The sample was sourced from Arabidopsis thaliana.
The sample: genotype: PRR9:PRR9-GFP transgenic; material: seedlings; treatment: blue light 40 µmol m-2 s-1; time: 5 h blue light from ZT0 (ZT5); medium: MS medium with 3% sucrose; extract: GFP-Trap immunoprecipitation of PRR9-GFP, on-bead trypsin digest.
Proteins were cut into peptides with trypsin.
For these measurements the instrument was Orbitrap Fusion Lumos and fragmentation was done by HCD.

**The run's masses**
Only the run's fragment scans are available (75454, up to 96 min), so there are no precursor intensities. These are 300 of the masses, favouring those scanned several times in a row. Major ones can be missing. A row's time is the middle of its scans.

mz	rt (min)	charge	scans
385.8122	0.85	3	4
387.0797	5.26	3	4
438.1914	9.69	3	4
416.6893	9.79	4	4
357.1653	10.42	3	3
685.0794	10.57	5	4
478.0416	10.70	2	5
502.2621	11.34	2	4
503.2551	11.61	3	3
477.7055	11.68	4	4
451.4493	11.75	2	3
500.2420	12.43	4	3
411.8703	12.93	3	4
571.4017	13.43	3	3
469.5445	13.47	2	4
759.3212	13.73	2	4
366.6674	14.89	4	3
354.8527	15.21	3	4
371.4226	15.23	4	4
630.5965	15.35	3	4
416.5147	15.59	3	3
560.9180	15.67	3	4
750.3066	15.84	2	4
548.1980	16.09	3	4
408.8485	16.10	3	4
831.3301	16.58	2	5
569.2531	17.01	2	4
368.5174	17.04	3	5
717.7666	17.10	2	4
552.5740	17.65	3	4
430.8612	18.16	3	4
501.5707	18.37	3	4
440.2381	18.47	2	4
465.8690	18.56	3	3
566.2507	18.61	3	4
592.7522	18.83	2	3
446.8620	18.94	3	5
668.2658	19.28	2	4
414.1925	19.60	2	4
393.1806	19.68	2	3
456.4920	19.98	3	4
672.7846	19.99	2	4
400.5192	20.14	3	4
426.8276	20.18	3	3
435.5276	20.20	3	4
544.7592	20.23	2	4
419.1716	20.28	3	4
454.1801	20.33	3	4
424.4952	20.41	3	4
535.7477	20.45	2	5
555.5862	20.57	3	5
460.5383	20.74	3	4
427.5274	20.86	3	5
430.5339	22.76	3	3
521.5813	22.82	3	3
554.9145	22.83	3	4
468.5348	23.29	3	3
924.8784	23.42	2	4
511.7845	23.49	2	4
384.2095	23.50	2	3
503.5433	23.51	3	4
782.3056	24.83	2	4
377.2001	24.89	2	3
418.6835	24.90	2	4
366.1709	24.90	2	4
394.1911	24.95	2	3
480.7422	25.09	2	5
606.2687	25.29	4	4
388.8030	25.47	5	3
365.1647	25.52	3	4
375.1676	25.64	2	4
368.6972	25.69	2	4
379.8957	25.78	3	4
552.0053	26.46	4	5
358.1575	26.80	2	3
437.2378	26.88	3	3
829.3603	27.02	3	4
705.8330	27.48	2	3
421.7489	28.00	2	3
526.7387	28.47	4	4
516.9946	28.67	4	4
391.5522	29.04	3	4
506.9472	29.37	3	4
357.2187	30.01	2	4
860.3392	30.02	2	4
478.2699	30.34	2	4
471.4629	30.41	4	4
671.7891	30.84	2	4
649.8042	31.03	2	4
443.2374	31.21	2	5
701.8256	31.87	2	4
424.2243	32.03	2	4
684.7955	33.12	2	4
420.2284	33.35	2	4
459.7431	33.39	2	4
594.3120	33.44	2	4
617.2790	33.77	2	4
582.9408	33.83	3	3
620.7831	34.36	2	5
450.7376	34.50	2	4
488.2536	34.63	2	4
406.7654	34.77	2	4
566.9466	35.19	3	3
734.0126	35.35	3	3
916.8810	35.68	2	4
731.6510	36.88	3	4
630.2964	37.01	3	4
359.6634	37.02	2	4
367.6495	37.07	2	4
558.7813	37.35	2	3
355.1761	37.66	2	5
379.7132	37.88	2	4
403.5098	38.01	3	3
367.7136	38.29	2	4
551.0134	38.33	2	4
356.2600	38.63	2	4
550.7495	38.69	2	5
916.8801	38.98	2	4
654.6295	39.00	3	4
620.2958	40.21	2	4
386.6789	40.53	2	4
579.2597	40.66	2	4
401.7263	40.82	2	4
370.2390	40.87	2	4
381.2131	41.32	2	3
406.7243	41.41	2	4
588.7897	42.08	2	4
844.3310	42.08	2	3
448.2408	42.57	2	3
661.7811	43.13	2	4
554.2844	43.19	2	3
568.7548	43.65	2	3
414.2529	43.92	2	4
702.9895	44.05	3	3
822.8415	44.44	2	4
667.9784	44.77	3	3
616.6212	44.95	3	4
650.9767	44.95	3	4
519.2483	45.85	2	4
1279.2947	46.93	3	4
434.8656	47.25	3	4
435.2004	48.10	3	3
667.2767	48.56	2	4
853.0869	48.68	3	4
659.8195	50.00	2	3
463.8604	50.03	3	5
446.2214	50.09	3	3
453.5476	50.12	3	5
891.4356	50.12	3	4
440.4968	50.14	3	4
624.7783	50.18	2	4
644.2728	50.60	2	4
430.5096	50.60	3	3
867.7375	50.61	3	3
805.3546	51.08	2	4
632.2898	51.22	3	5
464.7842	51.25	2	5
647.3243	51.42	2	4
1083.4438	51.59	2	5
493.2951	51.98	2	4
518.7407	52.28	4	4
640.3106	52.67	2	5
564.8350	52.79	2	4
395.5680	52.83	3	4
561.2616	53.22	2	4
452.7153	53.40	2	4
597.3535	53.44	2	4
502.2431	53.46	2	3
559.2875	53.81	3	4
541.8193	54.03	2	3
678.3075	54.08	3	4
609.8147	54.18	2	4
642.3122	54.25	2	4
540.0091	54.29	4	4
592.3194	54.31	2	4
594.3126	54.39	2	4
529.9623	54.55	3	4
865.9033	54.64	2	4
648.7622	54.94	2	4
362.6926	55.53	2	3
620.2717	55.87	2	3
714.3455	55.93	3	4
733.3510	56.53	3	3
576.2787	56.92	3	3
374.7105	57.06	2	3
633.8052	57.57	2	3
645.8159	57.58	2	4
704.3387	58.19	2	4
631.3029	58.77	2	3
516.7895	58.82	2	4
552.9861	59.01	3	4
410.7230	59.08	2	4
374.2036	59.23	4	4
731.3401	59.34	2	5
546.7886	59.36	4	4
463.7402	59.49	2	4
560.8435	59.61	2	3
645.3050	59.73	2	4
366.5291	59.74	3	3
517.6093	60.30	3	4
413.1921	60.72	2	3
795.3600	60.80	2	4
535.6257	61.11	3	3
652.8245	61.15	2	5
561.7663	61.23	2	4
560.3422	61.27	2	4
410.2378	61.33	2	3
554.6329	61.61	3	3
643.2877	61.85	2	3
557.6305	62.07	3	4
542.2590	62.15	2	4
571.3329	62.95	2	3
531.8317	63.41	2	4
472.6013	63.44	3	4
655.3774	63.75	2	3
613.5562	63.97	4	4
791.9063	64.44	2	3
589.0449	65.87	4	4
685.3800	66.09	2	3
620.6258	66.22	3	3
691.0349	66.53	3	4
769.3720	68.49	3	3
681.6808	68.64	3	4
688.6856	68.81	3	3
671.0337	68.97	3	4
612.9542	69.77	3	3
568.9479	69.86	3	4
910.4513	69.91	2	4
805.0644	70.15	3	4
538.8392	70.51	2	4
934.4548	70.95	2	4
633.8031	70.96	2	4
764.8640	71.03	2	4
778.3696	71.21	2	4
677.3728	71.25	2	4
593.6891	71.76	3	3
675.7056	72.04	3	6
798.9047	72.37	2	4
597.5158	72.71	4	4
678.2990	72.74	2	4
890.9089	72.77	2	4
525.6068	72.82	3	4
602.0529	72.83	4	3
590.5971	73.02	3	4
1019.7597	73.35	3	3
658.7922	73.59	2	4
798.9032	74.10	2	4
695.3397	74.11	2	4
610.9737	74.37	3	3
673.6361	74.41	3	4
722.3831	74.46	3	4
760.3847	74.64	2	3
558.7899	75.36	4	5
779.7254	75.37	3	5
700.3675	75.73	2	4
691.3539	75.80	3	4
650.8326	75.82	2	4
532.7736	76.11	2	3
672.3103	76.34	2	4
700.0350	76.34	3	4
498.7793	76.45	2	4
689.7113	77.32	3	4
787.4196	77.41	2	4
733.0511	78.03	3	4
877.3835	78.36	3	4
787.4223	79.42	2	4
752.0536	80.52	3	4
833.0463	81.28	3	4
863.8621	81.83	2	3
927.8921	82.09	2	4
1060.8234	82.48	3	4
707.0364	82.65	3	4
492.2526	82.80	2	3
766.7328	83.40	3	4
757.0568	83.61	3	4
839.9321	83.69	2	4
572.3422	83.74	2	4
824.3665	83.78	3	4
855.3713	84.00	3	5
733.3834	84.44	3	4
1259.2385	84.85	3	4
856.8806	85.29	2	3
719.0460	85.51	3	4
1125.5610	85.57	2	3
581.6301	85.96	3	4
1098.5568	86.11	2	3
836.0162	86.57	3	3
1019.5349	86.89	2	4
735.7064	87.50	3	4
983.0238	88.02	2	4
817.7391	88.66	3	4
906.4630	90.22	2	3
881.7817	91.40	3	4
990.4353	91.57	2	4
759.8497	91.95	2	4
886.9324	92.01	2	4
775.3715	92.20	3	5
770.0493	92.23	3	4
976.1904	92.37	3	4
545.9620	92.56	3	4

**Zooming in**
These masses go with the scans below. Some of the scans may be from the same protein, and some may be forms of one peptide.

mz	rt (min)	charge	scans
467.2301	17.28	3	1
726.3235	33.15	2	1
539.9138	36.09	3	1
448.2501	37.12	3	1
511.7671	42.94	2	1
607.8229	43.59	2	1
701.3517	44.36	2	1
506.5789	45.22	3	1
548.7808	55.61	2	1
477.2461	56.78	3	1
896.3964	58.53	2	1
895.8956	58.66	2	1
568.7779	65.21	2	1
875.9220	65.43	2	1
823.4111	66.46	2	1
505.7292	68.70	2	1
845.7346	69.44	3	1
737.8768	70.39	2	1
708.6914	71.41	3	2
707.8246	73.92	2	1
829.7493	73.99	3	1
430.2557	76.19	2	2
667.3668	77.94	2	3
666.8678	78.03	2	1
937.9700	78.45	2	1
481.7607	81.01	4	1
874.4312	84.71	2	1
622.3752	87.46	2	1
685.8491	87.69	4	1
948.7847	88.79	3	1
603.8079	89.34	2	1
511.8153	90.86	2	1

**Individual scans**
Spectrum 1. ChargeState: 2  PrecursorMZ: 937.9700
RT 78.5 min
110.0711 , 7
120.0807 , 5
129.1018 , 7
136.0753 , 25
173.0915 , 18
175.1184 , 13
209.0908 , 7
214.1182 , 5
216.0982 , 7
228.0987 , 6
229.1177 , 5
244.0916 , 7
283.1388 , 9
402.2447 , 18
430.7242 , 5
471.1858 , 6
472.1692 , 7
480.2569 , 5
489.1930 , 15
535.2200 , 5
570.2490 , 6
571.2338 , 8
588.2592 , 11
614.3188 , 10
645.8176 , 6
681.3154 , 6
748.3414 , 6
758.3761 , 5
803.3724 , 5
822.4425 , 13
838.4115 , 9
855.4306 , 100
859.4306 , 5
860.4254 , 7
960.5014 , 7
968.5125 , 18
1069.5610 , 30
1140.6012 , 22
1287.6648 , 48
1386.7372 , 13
Fragment matches: 175.1184 -> y(1), 402.2447 -> y(3), 614.3188 -> y(5), 758.3761 -> y(7), 855.4306 -> y(8), 968.5125 -> y(9), 1069.5610 -> y(10), 1140.6012 -> y(11), 1287.6648 -> y(12), 1386.7372 -> y(13), 489.1930 -> b(5), 588.2592 -> b(6), 228.0987 -> b(3)-H2O, 471.1858 -> b(5)-H2O, 472.1692 -> b(5)-NH3, 570.2490 -> b(6)-H2O, 571.2338 -> b(6)-NH3, 173.0915 -> internal AT, 216.0982 -> internal TN, 229.1177 -> internal EV, 244.0916 -> internal NE, 120.0807 -> imm(F)
Proposed sequence: SGTNEVFATLPGSPDNIR (very high, 99%)

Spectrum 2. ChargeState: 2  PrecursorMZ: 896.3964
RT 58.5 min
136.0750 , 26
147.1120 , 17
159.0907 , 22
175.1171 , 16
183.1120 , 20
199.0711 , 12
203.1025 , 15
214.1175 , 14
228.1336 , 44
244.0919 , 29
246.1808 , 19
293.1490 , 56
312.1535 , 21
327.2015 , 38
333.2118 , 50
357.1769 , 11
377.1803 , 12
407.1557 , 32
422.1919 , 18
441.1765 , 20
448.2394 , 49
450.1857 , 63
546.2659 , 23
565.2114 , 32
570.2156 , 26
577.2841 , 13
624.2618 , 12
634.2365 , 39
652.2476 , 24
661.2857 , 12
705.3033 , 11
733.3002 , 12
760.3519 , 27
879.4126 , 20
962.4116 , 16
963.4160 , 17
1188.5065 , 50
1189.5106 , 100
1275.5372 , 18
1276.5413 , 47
Fragment matches: 175.1171 -> y(1), 661.2857 -> y(5), 760.3519 -> y(6), 962.4116 -> y(8), 1188.5065 -> y(10), 1275.5372 -> y(11), 183.1120 -> b(2)-H2O, 312.1535 -> b(3)-H2O, 159.0907 -> imm(W), 963.4160 -> y(8) iso1, 1189.5106 -> y(10) iso1, 1276.5413 -> y(11) iso1
Proposed sequence: LSEWSPESDVDENQR at M+1 (very high, 99%)

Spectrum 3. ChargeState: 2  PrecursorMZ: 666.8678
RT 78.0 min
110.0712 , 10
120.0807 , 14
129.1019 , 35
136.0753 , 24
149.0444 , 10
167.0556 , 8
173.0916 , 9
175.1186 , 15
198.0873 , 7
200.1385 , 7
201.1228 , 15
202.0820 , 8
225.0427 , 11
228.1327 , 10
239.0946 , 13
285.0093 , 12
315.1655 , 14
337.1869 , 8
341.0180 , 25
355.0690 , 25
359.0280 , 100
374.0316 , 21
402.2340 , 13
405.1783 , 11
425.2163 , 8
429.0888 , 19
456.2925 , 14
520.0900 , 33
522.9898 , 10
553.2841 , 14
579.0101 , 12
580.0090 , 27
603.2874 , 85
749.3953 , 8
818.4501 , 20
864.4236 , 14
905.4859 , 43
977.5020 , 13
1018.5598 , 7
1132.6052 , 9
Fragment matches: 175.1186 -> y(1), 456.2925 -> y(4), 818.4501 -> y(7), 905.4859 -> y(8), 1018.5598 -> y(9), 1132.6052 -> y(10), 201.1228 -> b(2), 315.1655 -> b(3), 120.0807 -> imm(F)
Proposed sequence: ISNLSSQFPALR (very high, 99%)

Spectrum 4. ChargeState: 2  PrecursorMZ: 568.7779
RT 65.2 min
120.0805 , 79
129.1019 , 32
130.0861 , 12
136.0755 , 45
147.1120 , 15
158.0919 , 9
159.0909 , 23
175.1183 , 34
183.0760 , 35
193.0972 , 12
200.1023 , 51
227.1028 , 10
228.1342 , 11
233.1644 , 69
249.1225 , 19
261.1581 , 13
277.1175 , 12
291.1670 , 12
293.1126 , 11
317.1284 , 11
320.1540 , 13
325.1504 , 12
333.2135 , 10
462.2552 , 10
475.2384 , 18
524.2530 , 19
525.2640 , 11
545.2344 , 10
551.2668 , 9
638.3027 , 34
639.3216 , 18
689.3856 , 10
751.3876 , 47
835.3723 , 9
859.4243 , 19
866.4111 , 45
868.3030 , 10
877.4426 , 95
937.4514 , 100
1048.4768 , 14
Fragment matches: 175.1183 -> y(1), 475.2384 -> y(3), 638.3027 -> y(4), 751.3876 -> y(5), 866.4111 -> y(6), 937.4514 -> y(7), 200.1023 -> b(2), 158.0919 -> y(1)-NH3, 1048.4768 -> y(8)-NH3, 524.2530 -> y(8)-H2O++, 183.0760 -> b(2)-NH3, 136.0755 -> imm(Y), 159.0909 -> imm(W)
Proposed sequence: AQADLYNWR (very high, 99%)
Further peaks fit a co-eluting peptide: FIGMQVEVSK (2+), giving 147.1120 -> y(1), 261.1581 -> b(2), 333.2135 -> y(3), 462.2552 -> y(4), 689.3856 -> y(6), 877.4426 -> y(8)

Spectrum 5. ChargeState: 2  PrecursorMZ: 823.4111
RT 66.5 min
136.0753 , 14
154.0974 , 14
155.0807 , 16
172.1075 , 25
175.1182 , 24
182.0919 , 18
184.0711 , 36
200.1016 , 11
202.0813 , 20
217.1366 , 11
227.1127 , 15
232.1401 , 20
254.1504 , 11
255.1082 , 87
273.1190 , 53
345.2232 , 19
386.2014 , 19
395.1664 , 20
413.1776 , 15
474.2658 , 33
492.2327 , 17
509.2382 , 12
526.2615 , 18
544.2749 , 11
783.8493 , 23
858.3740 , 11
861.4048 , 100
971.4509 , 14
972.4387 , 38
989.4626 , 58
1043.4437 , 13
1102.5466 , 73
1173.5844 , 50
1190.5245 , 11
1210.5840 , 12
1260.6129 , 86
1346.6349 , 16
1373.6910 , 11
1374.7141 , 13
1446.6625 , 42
Fragment matches: 175.1182 -> y(1), 232.1401 -> y(2), 345.2232 -> y(3), 474.2658 -> y(4), 861.4048 -> y(8), 989.4626 -> y(9), 1102.5466 -> y(10), 1173.5844 -> y(11), 1260.6129 -> y(12), 1373.6910 -> y(13), 202.0813 -> b(2), 273.1190 -> b(3), 386.2014 -> b(4), 544.2749 -> b(6), 971.4509 -> y(9)-H2O, 972.4387 -> y(9)-NH3, 184.0711 -> b(2)-H2O, 255.1082 -> b(3)-H2O, 526.2615 -> b(6)-H2O
Proposed sequence: [Carbamidomethyl]-GSALSALQGTNDEIGR (moderate, 70%)

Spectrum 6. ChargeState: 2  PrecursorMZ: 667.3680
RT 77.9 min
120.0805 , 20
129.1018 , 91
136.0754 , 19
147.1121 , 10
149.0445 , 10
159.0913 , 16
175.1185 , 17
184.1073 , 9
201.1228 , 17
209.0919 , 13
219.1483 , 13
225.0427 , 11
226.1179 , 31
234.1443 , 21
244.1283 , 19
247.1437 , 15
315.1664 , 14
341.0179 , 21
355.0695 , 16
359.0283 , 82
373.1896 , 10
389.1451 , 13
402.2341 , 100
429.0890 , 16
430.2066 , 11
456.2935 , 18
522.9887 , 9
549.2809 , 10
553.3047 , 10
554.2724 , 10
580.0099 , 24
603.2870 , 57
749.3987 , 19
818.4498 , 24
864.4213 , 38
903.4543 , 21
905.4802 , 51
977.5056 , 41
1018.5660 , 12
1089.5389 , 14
Fragment matches: 175.1185 -> y(1), 456.2935 -> y(4), 818.4498 -> y(7), 905.4802 -> y(8), 1018.5660 -> y(9), 201.1228 -> b(2), 315.1664 -> b(3), 120.0805 -> imm(F)
Proposed sequence: ISNLSSQFPALR at M+1 (very high, 99%)

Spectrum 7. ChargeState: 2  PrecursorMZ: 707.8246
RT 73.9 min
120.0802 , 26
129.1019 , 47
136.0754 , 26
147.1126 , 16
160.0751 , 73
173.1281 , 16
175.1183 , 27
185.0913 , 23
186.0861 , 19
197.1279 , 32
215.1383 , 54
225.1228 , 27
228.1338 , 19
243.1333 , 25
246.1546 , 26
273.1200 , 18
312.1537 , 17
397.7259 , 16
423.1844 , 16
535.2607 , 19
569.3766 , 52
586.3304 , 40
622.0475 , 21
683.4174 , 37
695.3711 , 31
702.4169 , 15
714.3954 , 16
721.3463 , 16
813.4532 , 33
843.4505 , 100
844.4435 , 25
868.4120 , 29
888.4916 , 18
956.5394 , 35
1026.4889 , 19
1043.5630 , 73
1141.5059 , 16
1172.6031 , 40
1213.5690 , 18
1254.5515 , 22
Fragment matches: 175.1183 -> y(1), 535.2607 -> y(4), 721.3463 -> y(5), 868.4120 -> y(6), 1026.4889 -> y(8), 1141.5059 -> y(9), 185.0913 -> b(2)-H2O, 120.0802 -> imm(F)
Proposed sequence: TTADGTFWTVC[Carbamidomethyl]R (high, 90%)
Further peaks fit a co-eluting peptide: ELESLC[Carbamidomethyl]NPIIAR (2+), giving 243.1333 -> b(2), 246.1546 -> y(2), 569.3766 -> y(5), 683.4174 -> y(6), 843.4505 -> y(7), 1043.5630 -> y(9), 1172.6031 -> y(10)

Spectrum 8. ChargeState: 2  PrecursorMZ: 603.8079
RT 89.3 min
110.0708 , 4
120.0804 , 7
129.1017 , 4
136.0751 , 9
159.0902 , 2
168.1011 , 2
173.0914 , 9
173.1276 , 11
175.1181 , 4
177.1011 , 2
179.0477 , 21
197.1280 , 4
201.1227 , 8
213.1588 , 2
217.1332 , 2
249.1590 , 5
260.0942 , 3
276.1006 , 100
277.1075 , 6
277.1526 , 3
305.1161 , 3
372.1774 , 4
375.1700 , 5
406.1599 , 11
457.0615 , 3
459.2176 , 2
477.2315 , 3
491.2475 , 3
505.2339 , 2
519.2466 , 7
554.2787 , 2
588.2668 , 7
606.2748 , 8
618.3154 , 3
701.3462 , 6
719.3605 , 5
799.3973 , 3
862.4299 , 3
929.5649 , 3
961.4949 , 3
Fragment matches: 179.0477 -> y(1), 276.1006 -> y(2), 375.1700 -> y(3), 201.1227 -> b(2), 477.2315 -> b(4), 606.2748 -> b(5), 719.3605 -> b(6), 459.2176 -> b(4)-H2O, 588.2668 -> b(5)-H2O, 701.3462 -> b(6)-H2O, 173.1276 -> a(2), 197.1280 -> internal VP, 213.1588 -> internal IV, 372.1774 -> internal EEI, 406.1599 -> internal FEE, 519.2466 -> internal FEEI, 120.0804 -> imm(F)
Proposed sequence: TVFEEIIVPC[Carbamidomethyl] (very high, 99%)

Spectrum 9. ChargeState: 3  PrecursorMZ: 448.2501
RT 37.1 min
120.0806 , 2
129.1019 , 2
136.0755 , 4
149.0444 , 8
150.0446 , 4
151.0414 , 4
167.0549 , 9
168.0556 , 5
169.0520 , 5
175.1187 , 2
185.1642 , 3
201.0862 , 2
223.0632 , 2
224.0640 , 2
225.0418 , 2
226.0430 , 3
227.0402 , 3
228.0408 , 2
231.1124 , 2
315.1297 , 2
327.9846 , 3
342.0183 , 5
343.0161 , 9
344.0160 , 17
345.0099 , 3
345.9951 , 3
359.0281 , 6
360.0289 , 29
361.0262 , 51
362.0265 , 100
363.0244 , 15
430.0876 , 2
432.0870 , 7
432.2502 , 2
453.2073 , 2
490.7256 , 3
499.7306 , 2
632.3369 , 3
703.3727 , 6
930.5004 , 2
Fragment matches: 175.1187 -> y(1), 632.3369 -> y(5), 703.3727 -> y(6), 930.5004 -> y(8), 185.1642 -> a(2)
Proposed sequence: VLAENLAAEKER (high, 90%)

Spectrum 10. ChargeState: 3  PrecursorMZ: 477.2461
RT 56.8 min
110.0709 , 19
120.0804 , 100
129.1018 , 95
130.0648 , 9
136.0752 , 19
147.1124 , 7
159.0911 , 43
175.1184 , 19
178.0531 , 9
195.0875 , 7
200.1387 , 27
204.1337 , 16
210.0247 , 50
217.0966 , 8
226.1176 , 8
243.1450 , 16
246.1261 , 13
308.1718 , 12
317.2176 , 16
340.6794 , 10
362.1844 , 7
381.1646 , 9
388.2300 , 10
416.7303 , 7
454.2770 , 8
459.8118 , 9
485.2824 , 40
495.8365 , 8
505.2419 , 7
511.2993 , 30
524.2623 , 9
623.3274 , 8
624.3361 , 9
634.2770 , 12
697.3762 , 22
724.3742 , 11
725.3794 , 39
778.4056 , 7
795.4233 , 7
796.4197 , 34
Fragment matches: 147.1124 -> y(1), 204.1337 -> y(2), 317.2176 -> y(3), 454.2770 -> y(4), 511.2993 -> y(5), 697.3762 -> y(6), 505.2419 -> b(4), 634.2770 -> b(5), 129.1018 -> y(1)-H2O, 340.6794 -> y(6)-NH3++, 308.1718 -> internal GHL, 381.1646 -> internal WGH, 110.0709 -> imm(H), 120.0804 -> imm(F), 159.0911 -> imm(W)
Proposed sequence: FNKDEVWGHLGK (very high, 99%)

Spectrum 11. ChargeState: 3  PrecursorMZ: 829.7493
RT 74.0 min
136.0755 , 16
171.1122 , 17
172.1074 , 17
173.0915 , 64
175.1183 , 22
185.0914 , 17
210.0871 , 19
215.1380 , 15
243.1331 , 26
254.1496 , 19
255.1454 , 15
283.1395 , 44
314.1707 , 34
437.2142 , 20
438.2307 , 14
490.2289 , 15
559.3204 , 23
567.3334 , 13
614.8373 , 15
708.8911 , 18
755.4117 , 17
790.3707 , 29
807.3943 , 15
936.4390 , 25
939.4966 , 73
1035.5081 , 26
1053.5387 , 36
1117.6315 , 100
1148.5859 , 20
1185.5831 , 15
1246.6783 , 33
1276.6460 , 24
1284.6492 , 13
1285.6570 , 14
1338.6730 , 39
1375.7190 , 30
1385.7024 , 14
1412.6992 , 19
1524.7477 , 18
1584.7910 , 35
Fragment matches: 175.1183 -> y(1), 567.3334 -> y(5), 755.4117 -> y(7), 939.4966 -> y(9), 1053.5387 -> y(10), 1338.6730 -> y(13), 1524.7477 -> y(14), 254.1496 -> b(3)-H2O, 490.2289 -> internal PTYQ, 136.0755 -> imm(Y)
Proposed sequence: ASITTPTYQWGEVNPSSTGVVHR (high, 90%)

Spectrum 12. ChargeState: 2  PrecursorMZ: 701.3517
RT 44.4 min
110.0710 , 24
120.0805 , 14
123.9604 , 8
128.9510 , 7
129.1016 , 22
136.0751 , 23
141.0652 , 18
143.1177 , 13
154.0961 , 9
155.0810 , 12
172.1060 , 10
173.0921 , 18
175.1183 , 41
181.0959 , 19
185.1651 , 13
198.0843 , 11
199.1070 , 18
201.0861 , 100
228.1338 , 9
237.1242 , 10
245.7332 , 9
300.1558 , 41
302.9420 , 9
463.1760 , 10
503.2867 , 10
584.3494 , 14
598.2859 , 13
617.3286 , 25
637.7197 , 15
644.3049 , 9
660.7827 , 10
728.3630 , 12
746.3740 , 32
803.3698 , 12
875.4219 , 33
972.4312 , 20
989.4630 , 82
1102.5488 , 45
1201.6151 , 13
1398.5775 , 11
Fragment matches: 175.1183 -> y(1), 503.2867 -> y(4), 617.3286 -> y(5), 746.3740 -> y(6), 875.4219 -> y(7), 989.4630 -> y(8), 1102.5488 -> y(9), 1201.6151 -> y(10), 201.0861 -> b(2), 300.1558 -> b(3), 728.3630 -> y(6)-H2O, 972.4312 -> y(8)-NH3, 173.0921 -> a(2), 228.1338 -> internal LN
Proposed sequence: AEVLNEENTNLR (very high, 99%)

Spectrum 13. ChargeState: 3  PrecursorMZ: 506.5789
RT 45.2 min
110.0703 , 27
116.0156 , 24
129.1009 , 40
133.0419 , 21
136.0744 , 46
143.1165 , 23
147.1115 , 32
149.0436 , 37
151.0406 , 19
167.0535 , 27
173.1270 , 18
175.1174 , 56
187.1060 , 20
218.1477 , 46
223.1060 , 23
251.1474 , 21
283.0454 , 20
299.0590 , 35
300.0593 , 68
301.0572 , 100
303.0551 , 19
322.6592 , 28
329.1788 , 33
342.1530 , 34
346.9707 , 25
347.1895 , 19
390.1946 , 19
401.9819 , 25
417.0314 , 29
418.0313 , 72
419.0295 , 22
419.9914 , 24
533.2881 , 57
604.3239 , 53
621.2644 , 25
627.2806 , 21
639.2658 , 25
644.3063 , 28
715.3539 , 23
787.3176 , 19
Fragment matches: 147.1115 -> y(1), 218.1477 -> y(2), 390.1946 -> y(4), 251.1474 -> b(2), 639.2658 -> b(6), 129.1009 -> y(1)-H2O, 110.0703 -> imm(H), 136.0744 -> imm(Y)
Proposed sequence: HLEDGSVNYIDGAK (high, 90%)
Further peaks fit a co-eluting peptide: GFHIDGC[Carbamidomethyl]QASVEAK (3+), giving 342.1530 -> b(3), 347.1895 -> y(3), 533.2881 -> y(5), 604.3239 -> y(6), 627.2806 -> b(6)

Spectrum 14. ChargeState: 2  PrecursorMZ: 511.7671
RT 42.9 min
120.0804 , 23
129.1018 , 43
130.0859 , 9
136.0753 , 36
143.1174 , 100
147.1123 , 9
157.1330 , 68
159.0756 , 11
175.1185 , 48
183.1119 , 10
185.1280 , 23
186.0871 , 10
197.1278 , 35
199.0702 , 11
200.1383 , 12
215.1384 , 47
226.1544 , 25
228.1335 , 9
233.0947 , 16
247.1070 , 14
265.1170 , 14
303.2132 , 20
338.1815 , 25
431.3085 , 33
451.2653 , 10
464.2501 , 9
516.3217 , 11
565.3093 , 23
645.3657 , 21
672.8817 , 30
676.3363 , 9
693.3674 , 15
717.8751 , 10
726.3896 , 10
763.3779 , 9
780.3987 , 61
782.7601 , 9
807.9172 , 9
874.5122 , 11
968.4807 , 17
Fragment matches: 175.1185 -> y(1), 338.1815 -> y(2), 451.2653 -> y(3), 565.3093 -> y(4), 693.3674 -> y(5), 780.3987 -> y(6), 676.3363 -> y(5)-NH3, 763.3779 -> y(6)-NH3, 215.1384 -> a(2), 136.0753 -> imm(Y)
Proposed sequence: ELSQNLYR (very high, 99%)

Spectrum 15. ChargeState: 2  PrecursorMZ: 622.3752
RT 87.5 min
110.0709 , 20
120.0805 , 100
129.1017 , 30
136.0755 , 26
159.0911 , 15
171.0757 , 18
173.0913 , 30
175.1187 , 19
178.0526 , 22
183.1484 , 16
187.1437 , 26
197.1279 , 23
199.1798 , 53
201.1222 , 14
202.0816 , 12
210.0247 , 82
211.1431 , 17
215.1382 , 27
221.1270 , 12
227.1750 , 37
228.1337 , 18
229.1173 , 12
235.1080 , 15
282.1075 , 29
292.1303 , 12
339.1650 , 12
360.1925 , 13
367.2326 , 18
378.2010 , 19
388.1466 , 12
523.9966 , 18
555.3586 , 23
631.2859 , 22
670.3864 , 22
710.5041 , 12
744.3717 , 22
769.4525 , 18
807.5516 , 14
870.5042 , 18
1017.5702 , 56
Fragment matches: 175.1187 -> y(1), 555.3586 -> y(5), 670.3864 -> y(6), 769.4525 -> y(7), 870.5042 -> y(8), 1017.5702 -> y(9), 227.1750 -> b(2), 199.1798 -> a(2), 120.0805 -> imm(F)
Proposed sequence: IIFTVDGIPIR (very high, 99%)

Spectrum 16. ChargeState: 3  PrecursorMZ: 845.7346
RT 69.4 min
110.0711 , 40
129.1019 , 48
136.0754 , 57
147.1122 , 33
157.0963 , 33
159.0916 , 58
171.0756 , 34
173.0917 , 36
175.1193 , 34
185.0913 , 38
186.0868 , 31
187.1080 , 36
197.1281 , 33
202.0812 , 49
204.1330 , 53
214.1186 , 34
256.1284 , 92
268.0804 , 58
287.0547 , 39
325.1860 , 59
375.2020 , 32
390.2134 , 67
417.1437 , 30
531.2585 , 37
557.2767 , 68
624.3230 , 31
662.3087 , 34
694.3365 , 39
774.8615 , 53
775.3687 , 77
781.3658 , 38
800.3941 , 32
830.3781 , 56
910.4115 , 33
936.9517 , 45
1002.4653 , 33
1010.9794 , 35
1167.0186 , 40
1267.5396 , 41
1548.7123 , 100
Fragment matches: 175.1193 -> y(1), 557.2767 -> y(5), 694.3365 -> y(6), 781.3658 -> y(7), 910.4115 -> y(8), 1267.5396 -> y(11), 1548.7123 -> y(14), 774.8615 -> y(14)++, 936.9517 -> y(17)++, 1002.4653 -> y(18)++, 185.0913 -> b(2), 256.1284 -> b(3), 531.2585 -> b(5), 830.3781 -> y(15)-NH3++, 157.0963 -> a(2), 197.1281 -> internal PV, 325.1860 -> internal PVQ, 110.0711 -> imm(H), 775.3687 -> y(14)++ iso1
Proposed sequence: SPAFQMPVQPALNQDESHGPNNR at M+1 (very high, 99%)

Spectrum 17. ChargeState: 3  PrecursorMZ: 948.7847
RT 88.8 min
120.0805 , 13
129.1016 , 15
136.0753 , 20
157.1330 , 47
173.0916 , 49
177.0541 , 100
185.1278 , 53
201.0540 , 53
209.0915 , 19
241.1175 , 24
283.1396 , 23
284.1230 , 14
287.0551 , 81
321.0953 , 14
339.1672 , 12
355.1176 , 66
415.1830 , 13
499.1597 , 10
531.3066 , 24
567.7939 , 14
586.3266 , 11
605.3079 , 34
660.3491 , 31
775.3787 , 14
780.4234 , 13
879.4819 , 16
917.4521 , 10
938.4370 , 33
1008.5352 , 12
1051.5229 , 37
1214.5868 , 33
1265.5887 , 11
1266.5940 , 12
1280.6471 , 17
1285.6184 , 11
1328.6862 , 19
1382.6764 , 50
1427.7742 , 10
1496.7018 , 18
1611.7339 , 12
Fragment matches: 531.3066 -> y(4), 660.3491 -> y(5), 775.3787 -> y(6), 938.4370 -> y(7), 1051.5229 -> y(8), 1214.5868 -> y(9), 1285.6184 -> y(10), 1382.6764 -> y(11), 1496.7018 -> y(12), 1611.7339 -> y(13), 185.1278 -> b(2), 129.1016 -> y(1)-H2O, 157.1330 -> a(2), 283.1396 -> internal NPA, 415.1830 -> internal LGED, 120.0805 -> imm(F), 136.0753 -> imm(Y)
Proposed sequence: ALLGEDSLASEFDNPAYLYDEPMRK (high, 90%)

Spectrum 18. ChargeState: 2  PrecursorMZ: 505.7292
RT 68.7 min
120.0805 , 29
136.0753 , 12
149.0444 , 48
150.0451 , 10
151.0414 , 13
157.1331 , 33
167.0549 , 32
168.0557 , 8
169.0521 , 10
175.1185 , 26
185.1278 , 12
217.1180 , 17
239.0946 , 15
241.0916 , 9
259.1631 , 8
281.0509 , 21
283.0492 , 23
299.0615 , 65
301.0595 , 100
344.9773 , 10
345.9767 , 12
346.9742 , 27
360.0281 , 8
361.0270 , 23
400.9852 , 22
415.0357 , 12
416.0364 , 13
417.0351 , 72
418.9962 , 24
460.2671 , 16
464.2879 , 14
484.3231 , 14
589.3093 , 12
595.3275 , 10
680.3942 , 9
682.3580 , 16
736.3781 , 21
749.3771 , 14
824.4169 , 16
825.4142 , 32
Fragment matches: 175.1185 -> y(1), 460.2671 -> y(3), 589.3093 -> y(4), 736.3781 -> y(5), 120.0805 -> imm(F)
Proposed sequence: C[Carbamidomethyl]NFEWVR (high, 90%)

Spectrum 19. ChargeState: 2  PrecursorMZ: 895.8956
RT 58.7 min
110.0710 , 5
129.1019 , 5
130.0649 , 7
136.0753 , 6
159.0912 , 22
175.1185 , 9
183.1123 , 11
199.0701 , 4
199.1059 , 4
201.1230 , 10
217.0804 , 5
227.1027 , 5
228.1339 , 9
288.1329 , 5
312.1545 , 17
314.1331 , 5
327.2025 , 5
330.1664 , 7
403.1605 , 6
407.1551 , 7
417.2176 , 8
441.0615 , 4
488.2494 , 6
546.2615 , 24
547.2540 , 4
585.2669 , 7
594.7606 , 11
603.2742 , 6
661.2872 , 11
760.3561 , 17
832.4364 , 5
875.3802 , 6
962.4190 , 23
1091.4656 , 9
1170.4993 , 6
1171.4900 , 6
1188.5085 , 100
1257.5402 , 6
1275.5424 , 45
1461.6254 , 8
Fragment matches: 175.1185 -> y(1), 417.2176 -> y(3), 546.2615 -> y(4), 661.2872 -> y(5), 760.3561 -> y(6), 875.3802 -> y(7), 962.4190 -> y(8), 1091.4656 -> y(9), 1188.5085 -> y(10), 594.7606 -> y(10)++, 1275.5424 -> y(11), 1461.6254 -> y(12), 201.1230 -> b(2), 330.1664 -> b(3), 603.2742 -> b(5), 1170.4993 -> y(10)-H2O, 1171.4900 -> y(10)-NH3, 1257.5402 -> y(11)-H2O, 183.1123 -> b(2)-H2O, 312.1545 -> b(3)-H2O, 585.2669 -> b(5)-H2O, 199.0701 -> internal SE-H2O, 199.1059 -> internal PE-CO, 217.0804 -> internal SE, 227.1027 -> internal PE, 314.1331 -> internal SPE, 403.1605 -> internal SEW, 159.0912 -> imm(W)
Proposed sequence: LSEWSPESDVDENQR (very high, 99%)

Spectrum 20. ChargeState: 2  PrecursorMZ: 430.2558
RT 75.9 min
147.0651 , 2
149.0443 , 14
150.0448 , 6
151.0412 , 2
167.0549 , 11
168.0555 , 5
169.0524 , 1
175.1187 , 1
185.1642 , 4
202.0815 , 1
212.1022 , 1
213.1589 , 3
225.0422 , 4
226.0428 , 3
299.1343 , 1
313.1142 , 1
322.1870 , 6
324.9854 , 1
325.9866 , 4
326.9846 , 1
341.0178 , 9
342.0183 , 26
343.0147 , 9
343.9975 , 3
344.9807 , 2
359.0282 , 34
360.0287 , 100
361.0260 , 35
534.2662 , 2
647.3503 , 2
Fragment matches: 175.1187 -> y(1), 322.1870 -> y(2), 534.2662 -> y(4), 647.3503 -> y(5), 213.1589 -> b(2), 185.1642 -> a(2)
Proposed sequence: VILPDFR (high, 90%)

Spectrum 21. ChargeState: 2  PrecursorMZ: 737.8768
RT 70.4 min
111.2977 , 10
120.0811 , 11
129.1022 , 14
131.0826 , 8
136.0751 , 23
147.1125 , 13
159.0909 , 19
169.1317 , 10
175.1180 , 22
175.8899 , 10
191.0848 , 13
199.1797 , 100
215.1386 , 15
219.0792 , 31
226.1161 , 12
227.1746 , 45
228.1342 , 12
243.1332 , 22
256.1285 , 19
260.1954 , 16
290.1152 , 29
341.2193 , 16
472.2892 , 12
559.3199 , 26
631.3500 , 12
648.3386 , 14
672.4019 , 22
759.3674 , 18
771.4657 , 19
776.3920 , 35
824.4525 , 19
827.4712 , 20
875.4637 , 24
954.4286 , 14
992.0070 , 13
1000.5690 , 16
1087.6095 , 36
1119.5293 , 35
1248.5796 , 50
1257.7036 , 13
Fragment matches: 147.1125 -> y(1), 260.1954 -> y(2), 648.3386 -> y(5), 776.3920 -> y(6), 875.4637 -> y(7), 1119.5293 -> y(9), 1248.5796 -> y(10), 227.1746 -> b(2), 129.1022 -> y(1)-H2O, 759.3674 -> y(6)-NH3, 199.1797 -> a(2), 215.1386 -> internal LE-CO, 228.1342 -> internal VQ, 243.1332 -> internal LE
Proposed sequence: ILEDEVQC[Carbamidomethyl]DIIK (very high, 99%)

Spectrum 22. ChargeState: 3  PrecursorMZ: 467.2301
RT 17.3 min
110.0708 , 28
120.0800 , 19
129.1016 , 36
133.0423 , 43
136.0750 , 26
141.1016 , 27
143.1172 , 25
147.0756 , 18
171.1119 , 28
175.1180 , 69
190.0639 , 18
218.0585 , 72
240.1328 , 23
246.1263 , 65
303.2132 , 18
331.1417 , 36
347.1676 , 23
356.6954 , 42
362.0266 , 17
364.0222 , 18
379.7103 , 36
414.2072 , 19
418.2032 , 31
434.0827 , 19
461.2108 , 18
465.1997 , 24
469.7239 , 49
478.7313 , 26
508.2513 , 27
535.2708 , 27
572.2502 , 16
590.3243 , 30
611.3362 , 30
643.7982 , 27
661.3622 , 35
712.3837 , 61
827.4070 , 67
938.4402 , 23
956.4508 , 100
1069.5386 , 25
Fragment matches: 175.1180 -> y(1), 303.2132 -> y(2), 611.3362 -> y(5), 712.3837 -> y(6), 356.6954 -> y(6)++, 827.4070 -> y(7), 414.2072 -> y(7)++, 956.4508 -> y(8), 478.7313 -> y(8)++, 1069.5386 -> y(9), 535.2708 -> y(9)++, 643.7982 -> y(11)++, 171.1119 -> b(2), 331.1417 -> b(3), 938.4402 -> y(8)-H2O, 469.7239 -> y(8)-H2O++, 143.1172 -> a(2), 190.0639 -> internal GC[Carbamidomethyl]-CO, 218.0585 -> internal GC[Carbamidomethyl], 110.0708 -> imm(H), 133.0423 -> imm(C(cam))
Proposed sequence: LGC[Carbamidomethyl]IEDTGNHKR (very high, 99%)

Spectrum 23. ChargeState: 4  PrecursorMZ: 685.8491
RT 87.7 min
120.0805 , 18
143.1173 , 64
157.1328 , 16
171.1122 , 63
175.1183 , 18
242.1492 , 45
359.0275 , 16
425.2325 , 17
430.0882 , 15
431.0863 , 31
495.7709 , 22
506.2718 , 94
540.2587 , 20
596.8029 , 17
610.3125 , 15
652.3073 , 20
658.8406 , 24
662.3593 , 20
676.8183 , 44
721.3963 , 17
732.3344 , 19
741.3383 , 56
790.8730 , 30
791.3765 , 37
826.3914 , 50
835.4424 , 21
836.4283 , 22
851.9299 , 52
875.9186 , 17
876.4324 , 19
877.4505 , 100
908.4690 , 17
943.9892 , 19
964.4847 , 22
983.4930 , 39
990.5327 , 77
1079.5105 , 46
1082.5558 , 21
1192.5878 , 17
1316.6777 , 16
Fragment matches: 175.1183 -> y(1), 506.2718 -> y(4), 721.3963 -> y(6), 835.4424 -> y(7), 964.4847 -> y(8), 1079.5105 -> y(9), 540.2587 -> y(9)++, 1192.5878 -> y(10), 596.8029 -> y(10)++, 676.8183 -> y(11)++, 741.3383 -> y(12)++, 790.8730 -> y(13)++, 826.3914 -> y(14)++, 875.9186 -> y(15)++, 662.3593 -> b(6), 877.4505 -> b(9), 990.5327 -> b(10), 495.7709 -> b(10)++, 732.3344 -> y(12)-H2O++, 143.1173 -> internal VA-CO, 171.1122 -> internal VA, 242.1492 -> internal GAL, 120.0805 -> imm(F), 791.3765 -> y(13)++ iso1
Proposed sequence: SPNHLISGALVAVEC[Carbamidomethyl]IDENSKPSFR (very high, 99%)

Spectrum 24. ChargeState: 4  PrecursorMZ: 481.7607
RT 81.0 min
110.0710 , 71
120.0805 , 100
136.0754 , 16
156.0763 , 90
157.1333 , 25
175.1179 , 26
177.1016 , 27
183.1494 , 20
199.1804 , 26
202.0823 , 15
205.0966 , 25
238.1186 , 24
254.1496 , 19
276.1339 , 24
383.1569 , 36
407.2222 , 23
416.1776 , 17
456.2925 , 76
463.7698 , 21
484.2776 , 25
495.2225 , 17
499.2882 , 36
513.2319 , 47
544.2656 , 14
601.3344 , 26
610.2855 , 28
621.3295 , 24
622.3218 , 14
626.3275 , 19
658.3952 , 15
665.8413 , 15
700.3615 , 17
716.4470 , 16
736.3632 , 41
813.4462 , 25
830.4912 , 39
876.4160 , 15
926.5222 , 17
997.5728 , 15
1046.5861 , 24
Fragment matches: 156.0763 -> y(1), 544.2656 -> y(5), 700.3615 -> y(6), 813.4462 -> y(7), 407.2222 -> y(7)++, 926.5222 -> y(8), 463.7698 -> y(8)++, 997.5728 -> y(9), 499.2882 -> y(9)++, 601.3344 -> y(11)++, 202.0823 -> b(2), 416.1776 -> b(4), 513.2319 -> b(5), 610.2855 -> b(6), 495.2225 -> b(5)-H2O, 177.1016 -> internal GF-CO, 205.0966 -> internal GF, 276.1339 -> internal GFA, 110.0710 -> imm(H), 120.0805 -> imm(F)
Proposed sequence: NSVDPPIGFALIRPPGHH (very high, 99%)

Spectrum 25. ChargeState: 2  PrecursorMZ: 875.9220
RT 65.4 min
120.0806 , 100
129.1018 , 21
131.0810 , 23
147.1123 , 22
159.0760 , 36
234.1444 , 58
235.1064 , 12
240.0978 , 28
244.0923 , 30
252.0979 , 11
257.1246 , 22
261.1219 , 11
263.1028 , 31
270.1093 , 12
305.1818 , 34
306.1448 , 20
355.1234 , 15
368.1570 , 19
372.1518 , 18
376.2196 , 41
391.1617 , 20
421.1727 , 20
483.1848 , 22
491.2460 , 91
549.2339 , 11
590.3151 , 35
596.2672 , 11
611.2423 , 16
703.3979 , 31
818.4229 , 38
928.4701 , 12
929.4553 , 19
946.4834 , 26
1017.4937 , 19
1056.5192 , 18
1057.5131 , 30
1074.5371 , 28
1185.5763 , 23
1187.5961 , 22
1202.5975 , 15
Fragment matches: 147.1123 -> y(1), 234.1444 -> y(2), 305.1818 -> y(3), 376.2196 -> y(4), 491.2460 -> y(5), 590.3151 -> y(6), 703.3979 -> y(7), 818.4229 -> y(8), 946.4834 -> y(9), 1074.5371 -> y(10), 1202.5975 -> y(11), 159.0760 -> b(2), 306.1448 -> b(3), 421.1727 -> b(4), 549.2339 -> b(5), 129.1018 -> y(1)-H2O, 928.4701 -> y(9)-H2O, 929.4553 -> y(9)-NH3, 1056.5192 -> y(10)-H2O, 1057.5131 -> y(10)-NH3, 1185.5763 -> y(11)-NH3, 131.0810 -> a(2), 235.1064 -> internal FD-CO, 244.0923 -> internal DQ, 257.1246 -> internal QQ, 263.1028 -> internal FD, 372.1518 -> internal DQQ, 391.1617 -> internal FDQ, 120.0806 -> imm(F)
Proposed sequence: SAFDQQQQDLVDAASK (high, 90%)

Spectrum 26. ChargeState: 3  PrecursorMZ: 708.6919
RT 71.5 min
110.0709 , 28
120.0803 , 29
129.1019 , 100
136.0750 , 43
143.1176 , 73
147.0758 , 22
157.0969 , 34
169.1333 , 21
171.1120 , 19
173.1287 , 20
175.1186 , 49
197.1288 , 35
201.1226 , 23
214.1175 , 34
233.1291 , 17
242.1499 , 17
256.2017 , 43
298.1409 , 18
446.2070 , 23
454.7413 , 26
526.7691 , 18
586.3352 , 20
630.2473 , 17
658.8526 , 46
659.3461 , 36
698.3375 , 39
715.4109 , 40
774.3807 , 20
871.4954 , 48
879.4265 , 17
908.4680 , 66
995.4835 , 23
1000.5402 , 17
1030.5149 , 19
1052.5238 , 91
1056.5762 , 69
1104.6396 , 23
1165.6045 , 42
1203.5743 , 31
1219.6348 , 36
Fragment matches: 175.1186 -> y(1), 698.3375 -> y(6), 908.4680 -> y(8), 454.7413 -> y(8)++, 995.4835 -> y(9), 1052.5238 -> y(10), 526.7691 -> y(10)++, 1165.6045 -> y(11), 157.0969 -> b(2), 214.1175 -> b(3), 129.1019 -> a(2), 143.1176 -> internal IG-CO, 171.1120 -> internal IG, 110.0709 -> imm(H), 120.0803 -> imm(F)
Proposed sequence: GVGVDGFNGGVIGSPINQGSHR (high, 90%)

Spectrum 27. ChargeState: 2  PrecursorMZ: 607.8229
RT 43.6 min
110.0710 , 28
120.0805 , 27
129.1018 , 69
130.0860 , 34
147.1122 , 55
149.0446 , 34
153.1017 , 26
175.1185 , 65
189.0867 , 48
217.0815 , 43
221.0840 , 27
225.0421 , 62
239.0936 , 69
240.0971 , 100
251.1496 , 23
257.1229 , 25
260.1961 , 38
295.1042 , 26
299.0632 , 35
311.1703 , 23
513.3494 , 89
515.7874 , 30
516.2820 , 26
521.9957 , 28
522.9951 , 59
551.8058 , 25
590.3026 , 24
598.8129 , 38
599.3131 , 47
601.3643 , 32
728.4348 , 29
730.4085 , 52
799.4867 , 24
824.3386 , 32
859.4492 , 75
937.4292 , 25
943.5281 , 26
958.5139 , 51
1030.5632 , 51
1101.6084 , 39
Fragment matches: 147.1122 -> y(1), 260.1961 -> y(2), 601.3643 -> y(5), 730.4085 -> y(6), 859.4492 -> y(7), 958.5139 -> y(8), 257.1229 -> b(2), 129.1018 -> y(1)-H2O, 130.0860 -> y(1)-NH3, 240.0971 -> b(2)-NH3, 937.4292 -> b(8)-H2O, 598.8129 -> precursor-H2O++, 599.3131 -> precursor-H2O++ iso1
Proposed sequence: QQVEENNLLK (very high, 99%)
Further peaks fit a co-eluting peptide: SEILHSSNNDPMASGSASQPLKR (4+), giving 175.1185 -> y(1), 217.0815 -> b(2), 513.3494 -> y(4), 728.4348 -> y(6), 943.5281 -> y(9), 1030.5632 -> y(10)

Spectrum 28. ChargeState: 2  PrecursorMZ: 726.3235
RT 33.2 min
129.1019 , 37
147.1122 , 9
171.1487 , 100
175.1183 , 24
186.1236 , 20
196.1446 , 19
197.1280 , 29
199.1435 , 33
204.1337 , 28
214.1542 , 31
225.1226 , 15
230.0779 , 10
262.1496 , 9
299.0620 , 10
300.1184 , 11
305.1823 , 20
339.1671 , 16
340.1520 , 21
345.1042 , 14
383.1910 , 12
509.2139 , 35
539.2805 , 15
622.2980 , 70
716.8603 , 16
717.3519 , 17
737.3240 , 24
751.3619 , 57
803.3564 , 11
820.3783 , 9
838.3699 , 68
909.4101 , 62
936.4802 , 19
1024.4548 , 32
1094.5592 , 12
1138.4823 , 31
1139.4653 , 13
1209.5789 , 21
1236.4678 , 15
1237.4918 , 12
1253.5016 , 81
Fragment matches: 175.1183 -> y(1), 262.1496 -> y(2), 509.2139 -> y(4), 622.2980 -> y(5), 737.3240 -> y(6), 838.3699 -> y(7), 909.4101 -> y(8), 1138.4823 -> y(10), 1253.5016 -> y(11), 199.1435 -> b(2), 1236.4678 -> y(11)-NH3, 171.1487 -> a(2), 230.0779 -> internal DN, 345.1042 -> internal DND
Proposed sequence: VVDNDATDLSC[Carbamidomethyl]SR (very high, 99%)

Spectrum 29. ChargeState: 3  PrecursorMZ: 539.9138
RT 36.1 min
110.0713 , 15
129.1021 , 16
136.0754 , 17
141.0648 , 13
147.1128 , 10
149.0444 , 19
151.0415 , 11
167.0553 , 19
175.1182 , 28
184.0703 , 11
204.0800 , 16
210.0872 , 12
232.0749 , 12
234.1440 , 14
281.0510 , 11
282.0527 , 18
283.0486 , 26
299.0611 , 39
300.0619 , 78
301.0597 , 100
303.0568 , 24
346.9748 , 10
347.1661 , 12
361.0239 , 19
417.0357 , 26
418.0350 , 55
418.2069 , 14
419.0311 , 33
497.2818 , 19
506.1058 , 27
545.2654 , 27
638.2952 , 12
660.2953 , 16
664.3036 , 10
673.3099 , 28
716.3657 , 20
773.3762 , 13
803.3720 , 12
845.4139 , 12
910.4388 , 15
Fragment matches: 175.1182 -> y(1), 545.2654 -> y(5), 660.2953 -> y(6), 773.3762 -> y(7), 910.4388 -> y(8), 673.3099 -> y(12)++, 664.3036 -> y(12)-H2O++, 184.0703 -> b(3)-H2O, 110.0713 -> imm(H), 136.0754 -> imm(Y)
Proposed sequence: GGSAASNYHLDGPESR (high, 90%)

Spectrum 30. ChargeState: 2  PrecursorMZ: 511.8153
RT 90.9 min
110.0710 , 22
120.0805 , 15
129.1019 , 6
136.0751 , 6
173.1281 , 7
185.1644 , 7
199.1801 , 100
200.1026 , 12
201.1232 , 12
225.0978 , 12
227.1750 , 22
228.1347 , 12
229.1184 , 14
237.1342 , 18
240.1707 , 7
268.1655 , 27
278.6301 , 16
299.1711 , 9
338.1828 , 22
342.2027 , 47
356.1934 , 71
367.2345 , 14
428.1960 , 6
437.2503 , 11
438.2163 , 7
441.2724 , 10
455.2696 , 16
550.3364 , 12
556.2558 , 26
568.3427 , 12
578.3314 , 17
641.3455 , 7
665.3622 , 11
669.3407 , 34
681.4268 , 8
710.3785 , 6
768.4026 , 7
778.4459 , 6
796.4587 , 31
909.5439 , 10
Fragment matches: 356.1934 -> y(3), 228.1347 -> y(4)++, 568.3427 -> y(5), 681.4268 -> y(6), 796.4587 -> y(7), 909.5439 -> y(8), 227.1750 -> b(2), 342.2027 -> b(3), 201.1232 -> y(2)-H2O, 338.1828 -> y(3)-H2O, 437.2503 -> y(4)-H2O, 550.3364 -> y(5)-H2O, 778.4459 -> y(7)-H2O, 199.1801 -> a(2), 225.0978 -> internal HS, 229.1184 -> internal LD, 237.1342 -> internal VH, 441.2724 -> internal DLIV, 110.0710 -> imm(H)
Proposed sequence: LLDLIVHSL (very high, 99%)

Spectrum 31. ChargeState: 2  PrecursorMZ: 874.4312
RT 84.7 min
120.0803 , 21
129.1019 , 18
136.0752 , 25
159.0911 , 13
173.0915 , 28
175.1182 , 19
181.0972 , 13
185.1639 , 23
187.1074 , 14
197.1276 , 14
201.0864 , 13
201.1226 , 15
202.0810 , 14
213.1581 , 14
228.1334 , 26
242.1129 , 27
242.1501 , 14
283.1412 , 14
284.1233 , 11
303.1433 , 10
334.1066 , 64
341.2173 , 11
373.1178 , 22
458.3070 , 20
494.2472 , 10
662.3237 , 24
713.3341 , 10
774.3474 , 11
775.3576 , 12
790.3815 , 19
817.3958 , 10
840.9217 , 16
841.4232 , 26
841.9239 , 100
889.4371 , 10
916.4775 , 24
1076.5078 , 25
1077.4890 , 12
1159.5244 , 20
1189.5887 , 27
Fragment matches: 175.1182 -> y(1), 458.3070 -> y(4), 817.3958 -> y(7), 916.4775 -> y(8), 1076.5078 -> y(9), 1189.5887 -> y(10), 284.1233 -> b(3)-H2O
Proposed sequence: DSVGTVLC[Carbamidomethyl]VDEDGILR (high, 90%)

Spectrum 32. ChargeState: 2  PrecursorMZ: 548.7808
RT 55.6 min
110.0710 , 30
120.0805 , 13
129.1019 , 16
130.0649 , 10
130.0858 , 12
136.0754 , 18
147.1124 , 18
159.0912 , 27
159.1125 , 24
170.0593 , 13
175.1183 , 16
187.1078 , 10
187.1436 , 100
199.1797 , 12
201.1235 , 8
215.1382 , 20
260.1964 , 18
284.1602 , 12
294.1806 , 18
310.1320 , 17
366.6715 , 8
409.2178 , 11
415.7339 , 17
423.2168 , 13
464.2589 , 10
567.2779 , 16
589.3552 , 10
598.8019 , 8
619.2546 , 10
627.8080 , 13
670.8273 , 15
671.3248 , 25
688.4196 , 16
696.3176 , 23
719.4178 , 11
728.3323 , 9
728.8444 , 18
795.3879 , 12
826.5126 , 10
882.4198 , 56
Fragment matches: 147.1124 -> y(1), 294.1806 -> y(2), 567.2779 -> y(5), 696.3176 -> y(6), 795.3879 -> y(7), 882.4198 -> y(8), 215.1382 -> b(2), 129.1019 -> y(1)-H2O, 130.0858 -> y(1)-NH3, 284.1602 -> b(3)-H2O, 187.1436 -> a(2), 159.1125 -> internal SV-CO, 187.1078 -> internal SV, 201.1235 -> internal LS, 120.0805 -> imm(F)
Proposed sequence: TLSVETGDFK (very high, 99%)

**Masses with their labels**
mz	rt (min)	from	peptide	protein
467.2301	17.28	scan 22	LGC[Carbamidomethyl]IEDTGNHKR	HSP90-5
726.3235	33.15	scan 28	VVDNDATDLSC[Carbamidomethyl]SR	KRR-R motif-containing protein 1 (A0A7G2F802)
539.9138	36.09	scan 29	GGSAASNYHLDGPESR	KRR-R motif-containing protein 1 (A0A7G2F802)
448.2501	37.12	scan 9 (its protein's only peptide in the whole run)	VLAENLAAEKER	KIN13B (rests on one peptide)
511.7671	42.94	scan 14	ELSQNLYR	Uncharacterized protein (A0A178V2Y5)
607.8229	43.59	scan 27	QQVEENNLLK	KRR-R motif-containing protein 1 (A0A7G2F802)
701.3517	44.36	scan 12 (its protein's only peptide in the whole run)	AEVLNEENTNLR	BZIP16 (rests on one peptide)
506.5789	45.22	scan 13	HLEDGSVNYIDGAK	KRR-R motif-containing protein 1 (A0A7G2F802)
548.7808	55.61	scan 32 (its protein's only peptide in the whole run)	TLSVETGDFK	FHY3 (rests on one peptide)
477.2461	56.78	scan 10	FNKDEVWGHLGK	DCP5
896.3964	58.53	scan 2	LSEWSPESDVDENQR at M+1	Uncharacterized protein (A0A178V2Y5)
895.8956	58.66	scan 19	LSEWSPESDVDENQR	Uncharacterized protein (A0A178V2Y5)
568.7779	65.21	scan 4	AQADLYNWR	PSAT1
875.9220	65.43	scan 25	SAFDQQQQDLVDAASK	KRR-R motif-containing protein 1 (A0A7G2F802)
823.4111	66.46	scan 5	[Carbamidomethyl]-GSALSALQGTNDEIGR (uncertain)	TUFA, if the peptide is right
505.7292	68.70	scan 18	C[Carbamidomethyl]NFEWVR	KRR-R motif-containing protein 1 (A0A7G2F802)
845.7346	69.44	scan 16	SPAFQMPVQPALNQDESHGPNNR at M+1	KRR-R motif-containing protein 1 (A0A7G2F802)
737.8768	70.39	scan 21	ILEDEVQC[Carbamidomethyl]DIIK	KRR-R motif-containing protein 1 (A0A7G2F802)
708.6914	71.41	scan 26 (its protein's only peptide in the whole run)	GVGVDGFNGGVIGSPINQGSHR	ML4 (rests on one peptide)
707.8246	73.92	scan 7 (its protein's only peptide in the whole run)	TTADGTFWTVC[Carbamidomethyl]R	J domain-containing protein (A0A178W1I6) (rests on one peptide)
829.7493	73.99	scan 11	ASITTPTYQWGEVNPSSTGVVHR	KEG
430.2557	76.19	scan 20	VILPDFR	Uncharacterized protein (A0A178V2Y5)
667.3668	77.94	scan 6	ISNLSSQFPALR at M+1	Uncharacterized protein (A0A178V2Y5)
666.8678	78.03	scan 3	ISNLSSQFPALR	Uncharacterized protein (A0A178V2Y5)
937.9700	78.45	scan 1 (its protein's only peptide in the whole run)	SGTNEVFATLPGSPDNIR	SSL8 (rests on one peptide)
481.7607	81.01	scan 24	NSVDPPIGFALIRPPGHH	HDA14
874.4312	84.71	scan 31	DSVGTVLC[Carbamidomethyl]VDEDGILR	KEG
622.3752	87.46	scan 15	IIFTVDGIPIR	XTH19 (or a close relative)
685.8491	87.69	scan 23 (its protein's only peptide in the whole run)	SPNHLISGALVAVEC[Carbamidomethyl]IDENSKPSFR	Pollen Ole e 1 allergen and extensin family protein (A0A654G1E4) (rests on one peptide)
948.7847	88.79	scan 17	ALLGEDSLASEFDNPAYLYDEPMRK	HDA14
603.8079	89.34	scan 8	TVFEEIIVPC[Carbamidomethyl]	HDA14
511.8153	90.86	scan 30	LLDLIVHSL	HSP90-5

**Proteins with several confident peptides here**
- Scans 2, 3, 6, 14, 19 and 20: 4 peptides of Uncharacterized protein (AXX17_At4g18860, A0A178V2Y5). These scans cover residues 202-209, 255-266, 346-360 and 377-383 of its 394 residues.
- Scans 8, 17 and 24: 3 peptides of Histone deacetylase 14, chloroplastic (HDA14, Q941D6). These scans cover residues 185-202, 301-310 and 385-409 of its 423 residues.
- Scans 11 and 31: 2 peptides of E3 ubiquitin-protein ligase KEG (KEG, Q9FY48). These scans cover residues 952-967 and 1508-1530 of its 1625 residues.
- Scans 13, 16, 18, 21, 25, 27, 28 and 29: 8 peptides of KRR-R motif-containing protein 1 (AT9943_LOCUS18663, A0A7G2F802). These scans cover residues 134-145, 1100-1109, 1313-1328, 1449-1487, 1584-1604 and 1735-1747 of its 1776 residues.
- Scans 22 and 30: 2 peptides of Heat shock protein 90-5, chloroplastic (HSP90-5, Q9SIF2). These scans cover residues 88-96 and 490-501 of its 780 residues.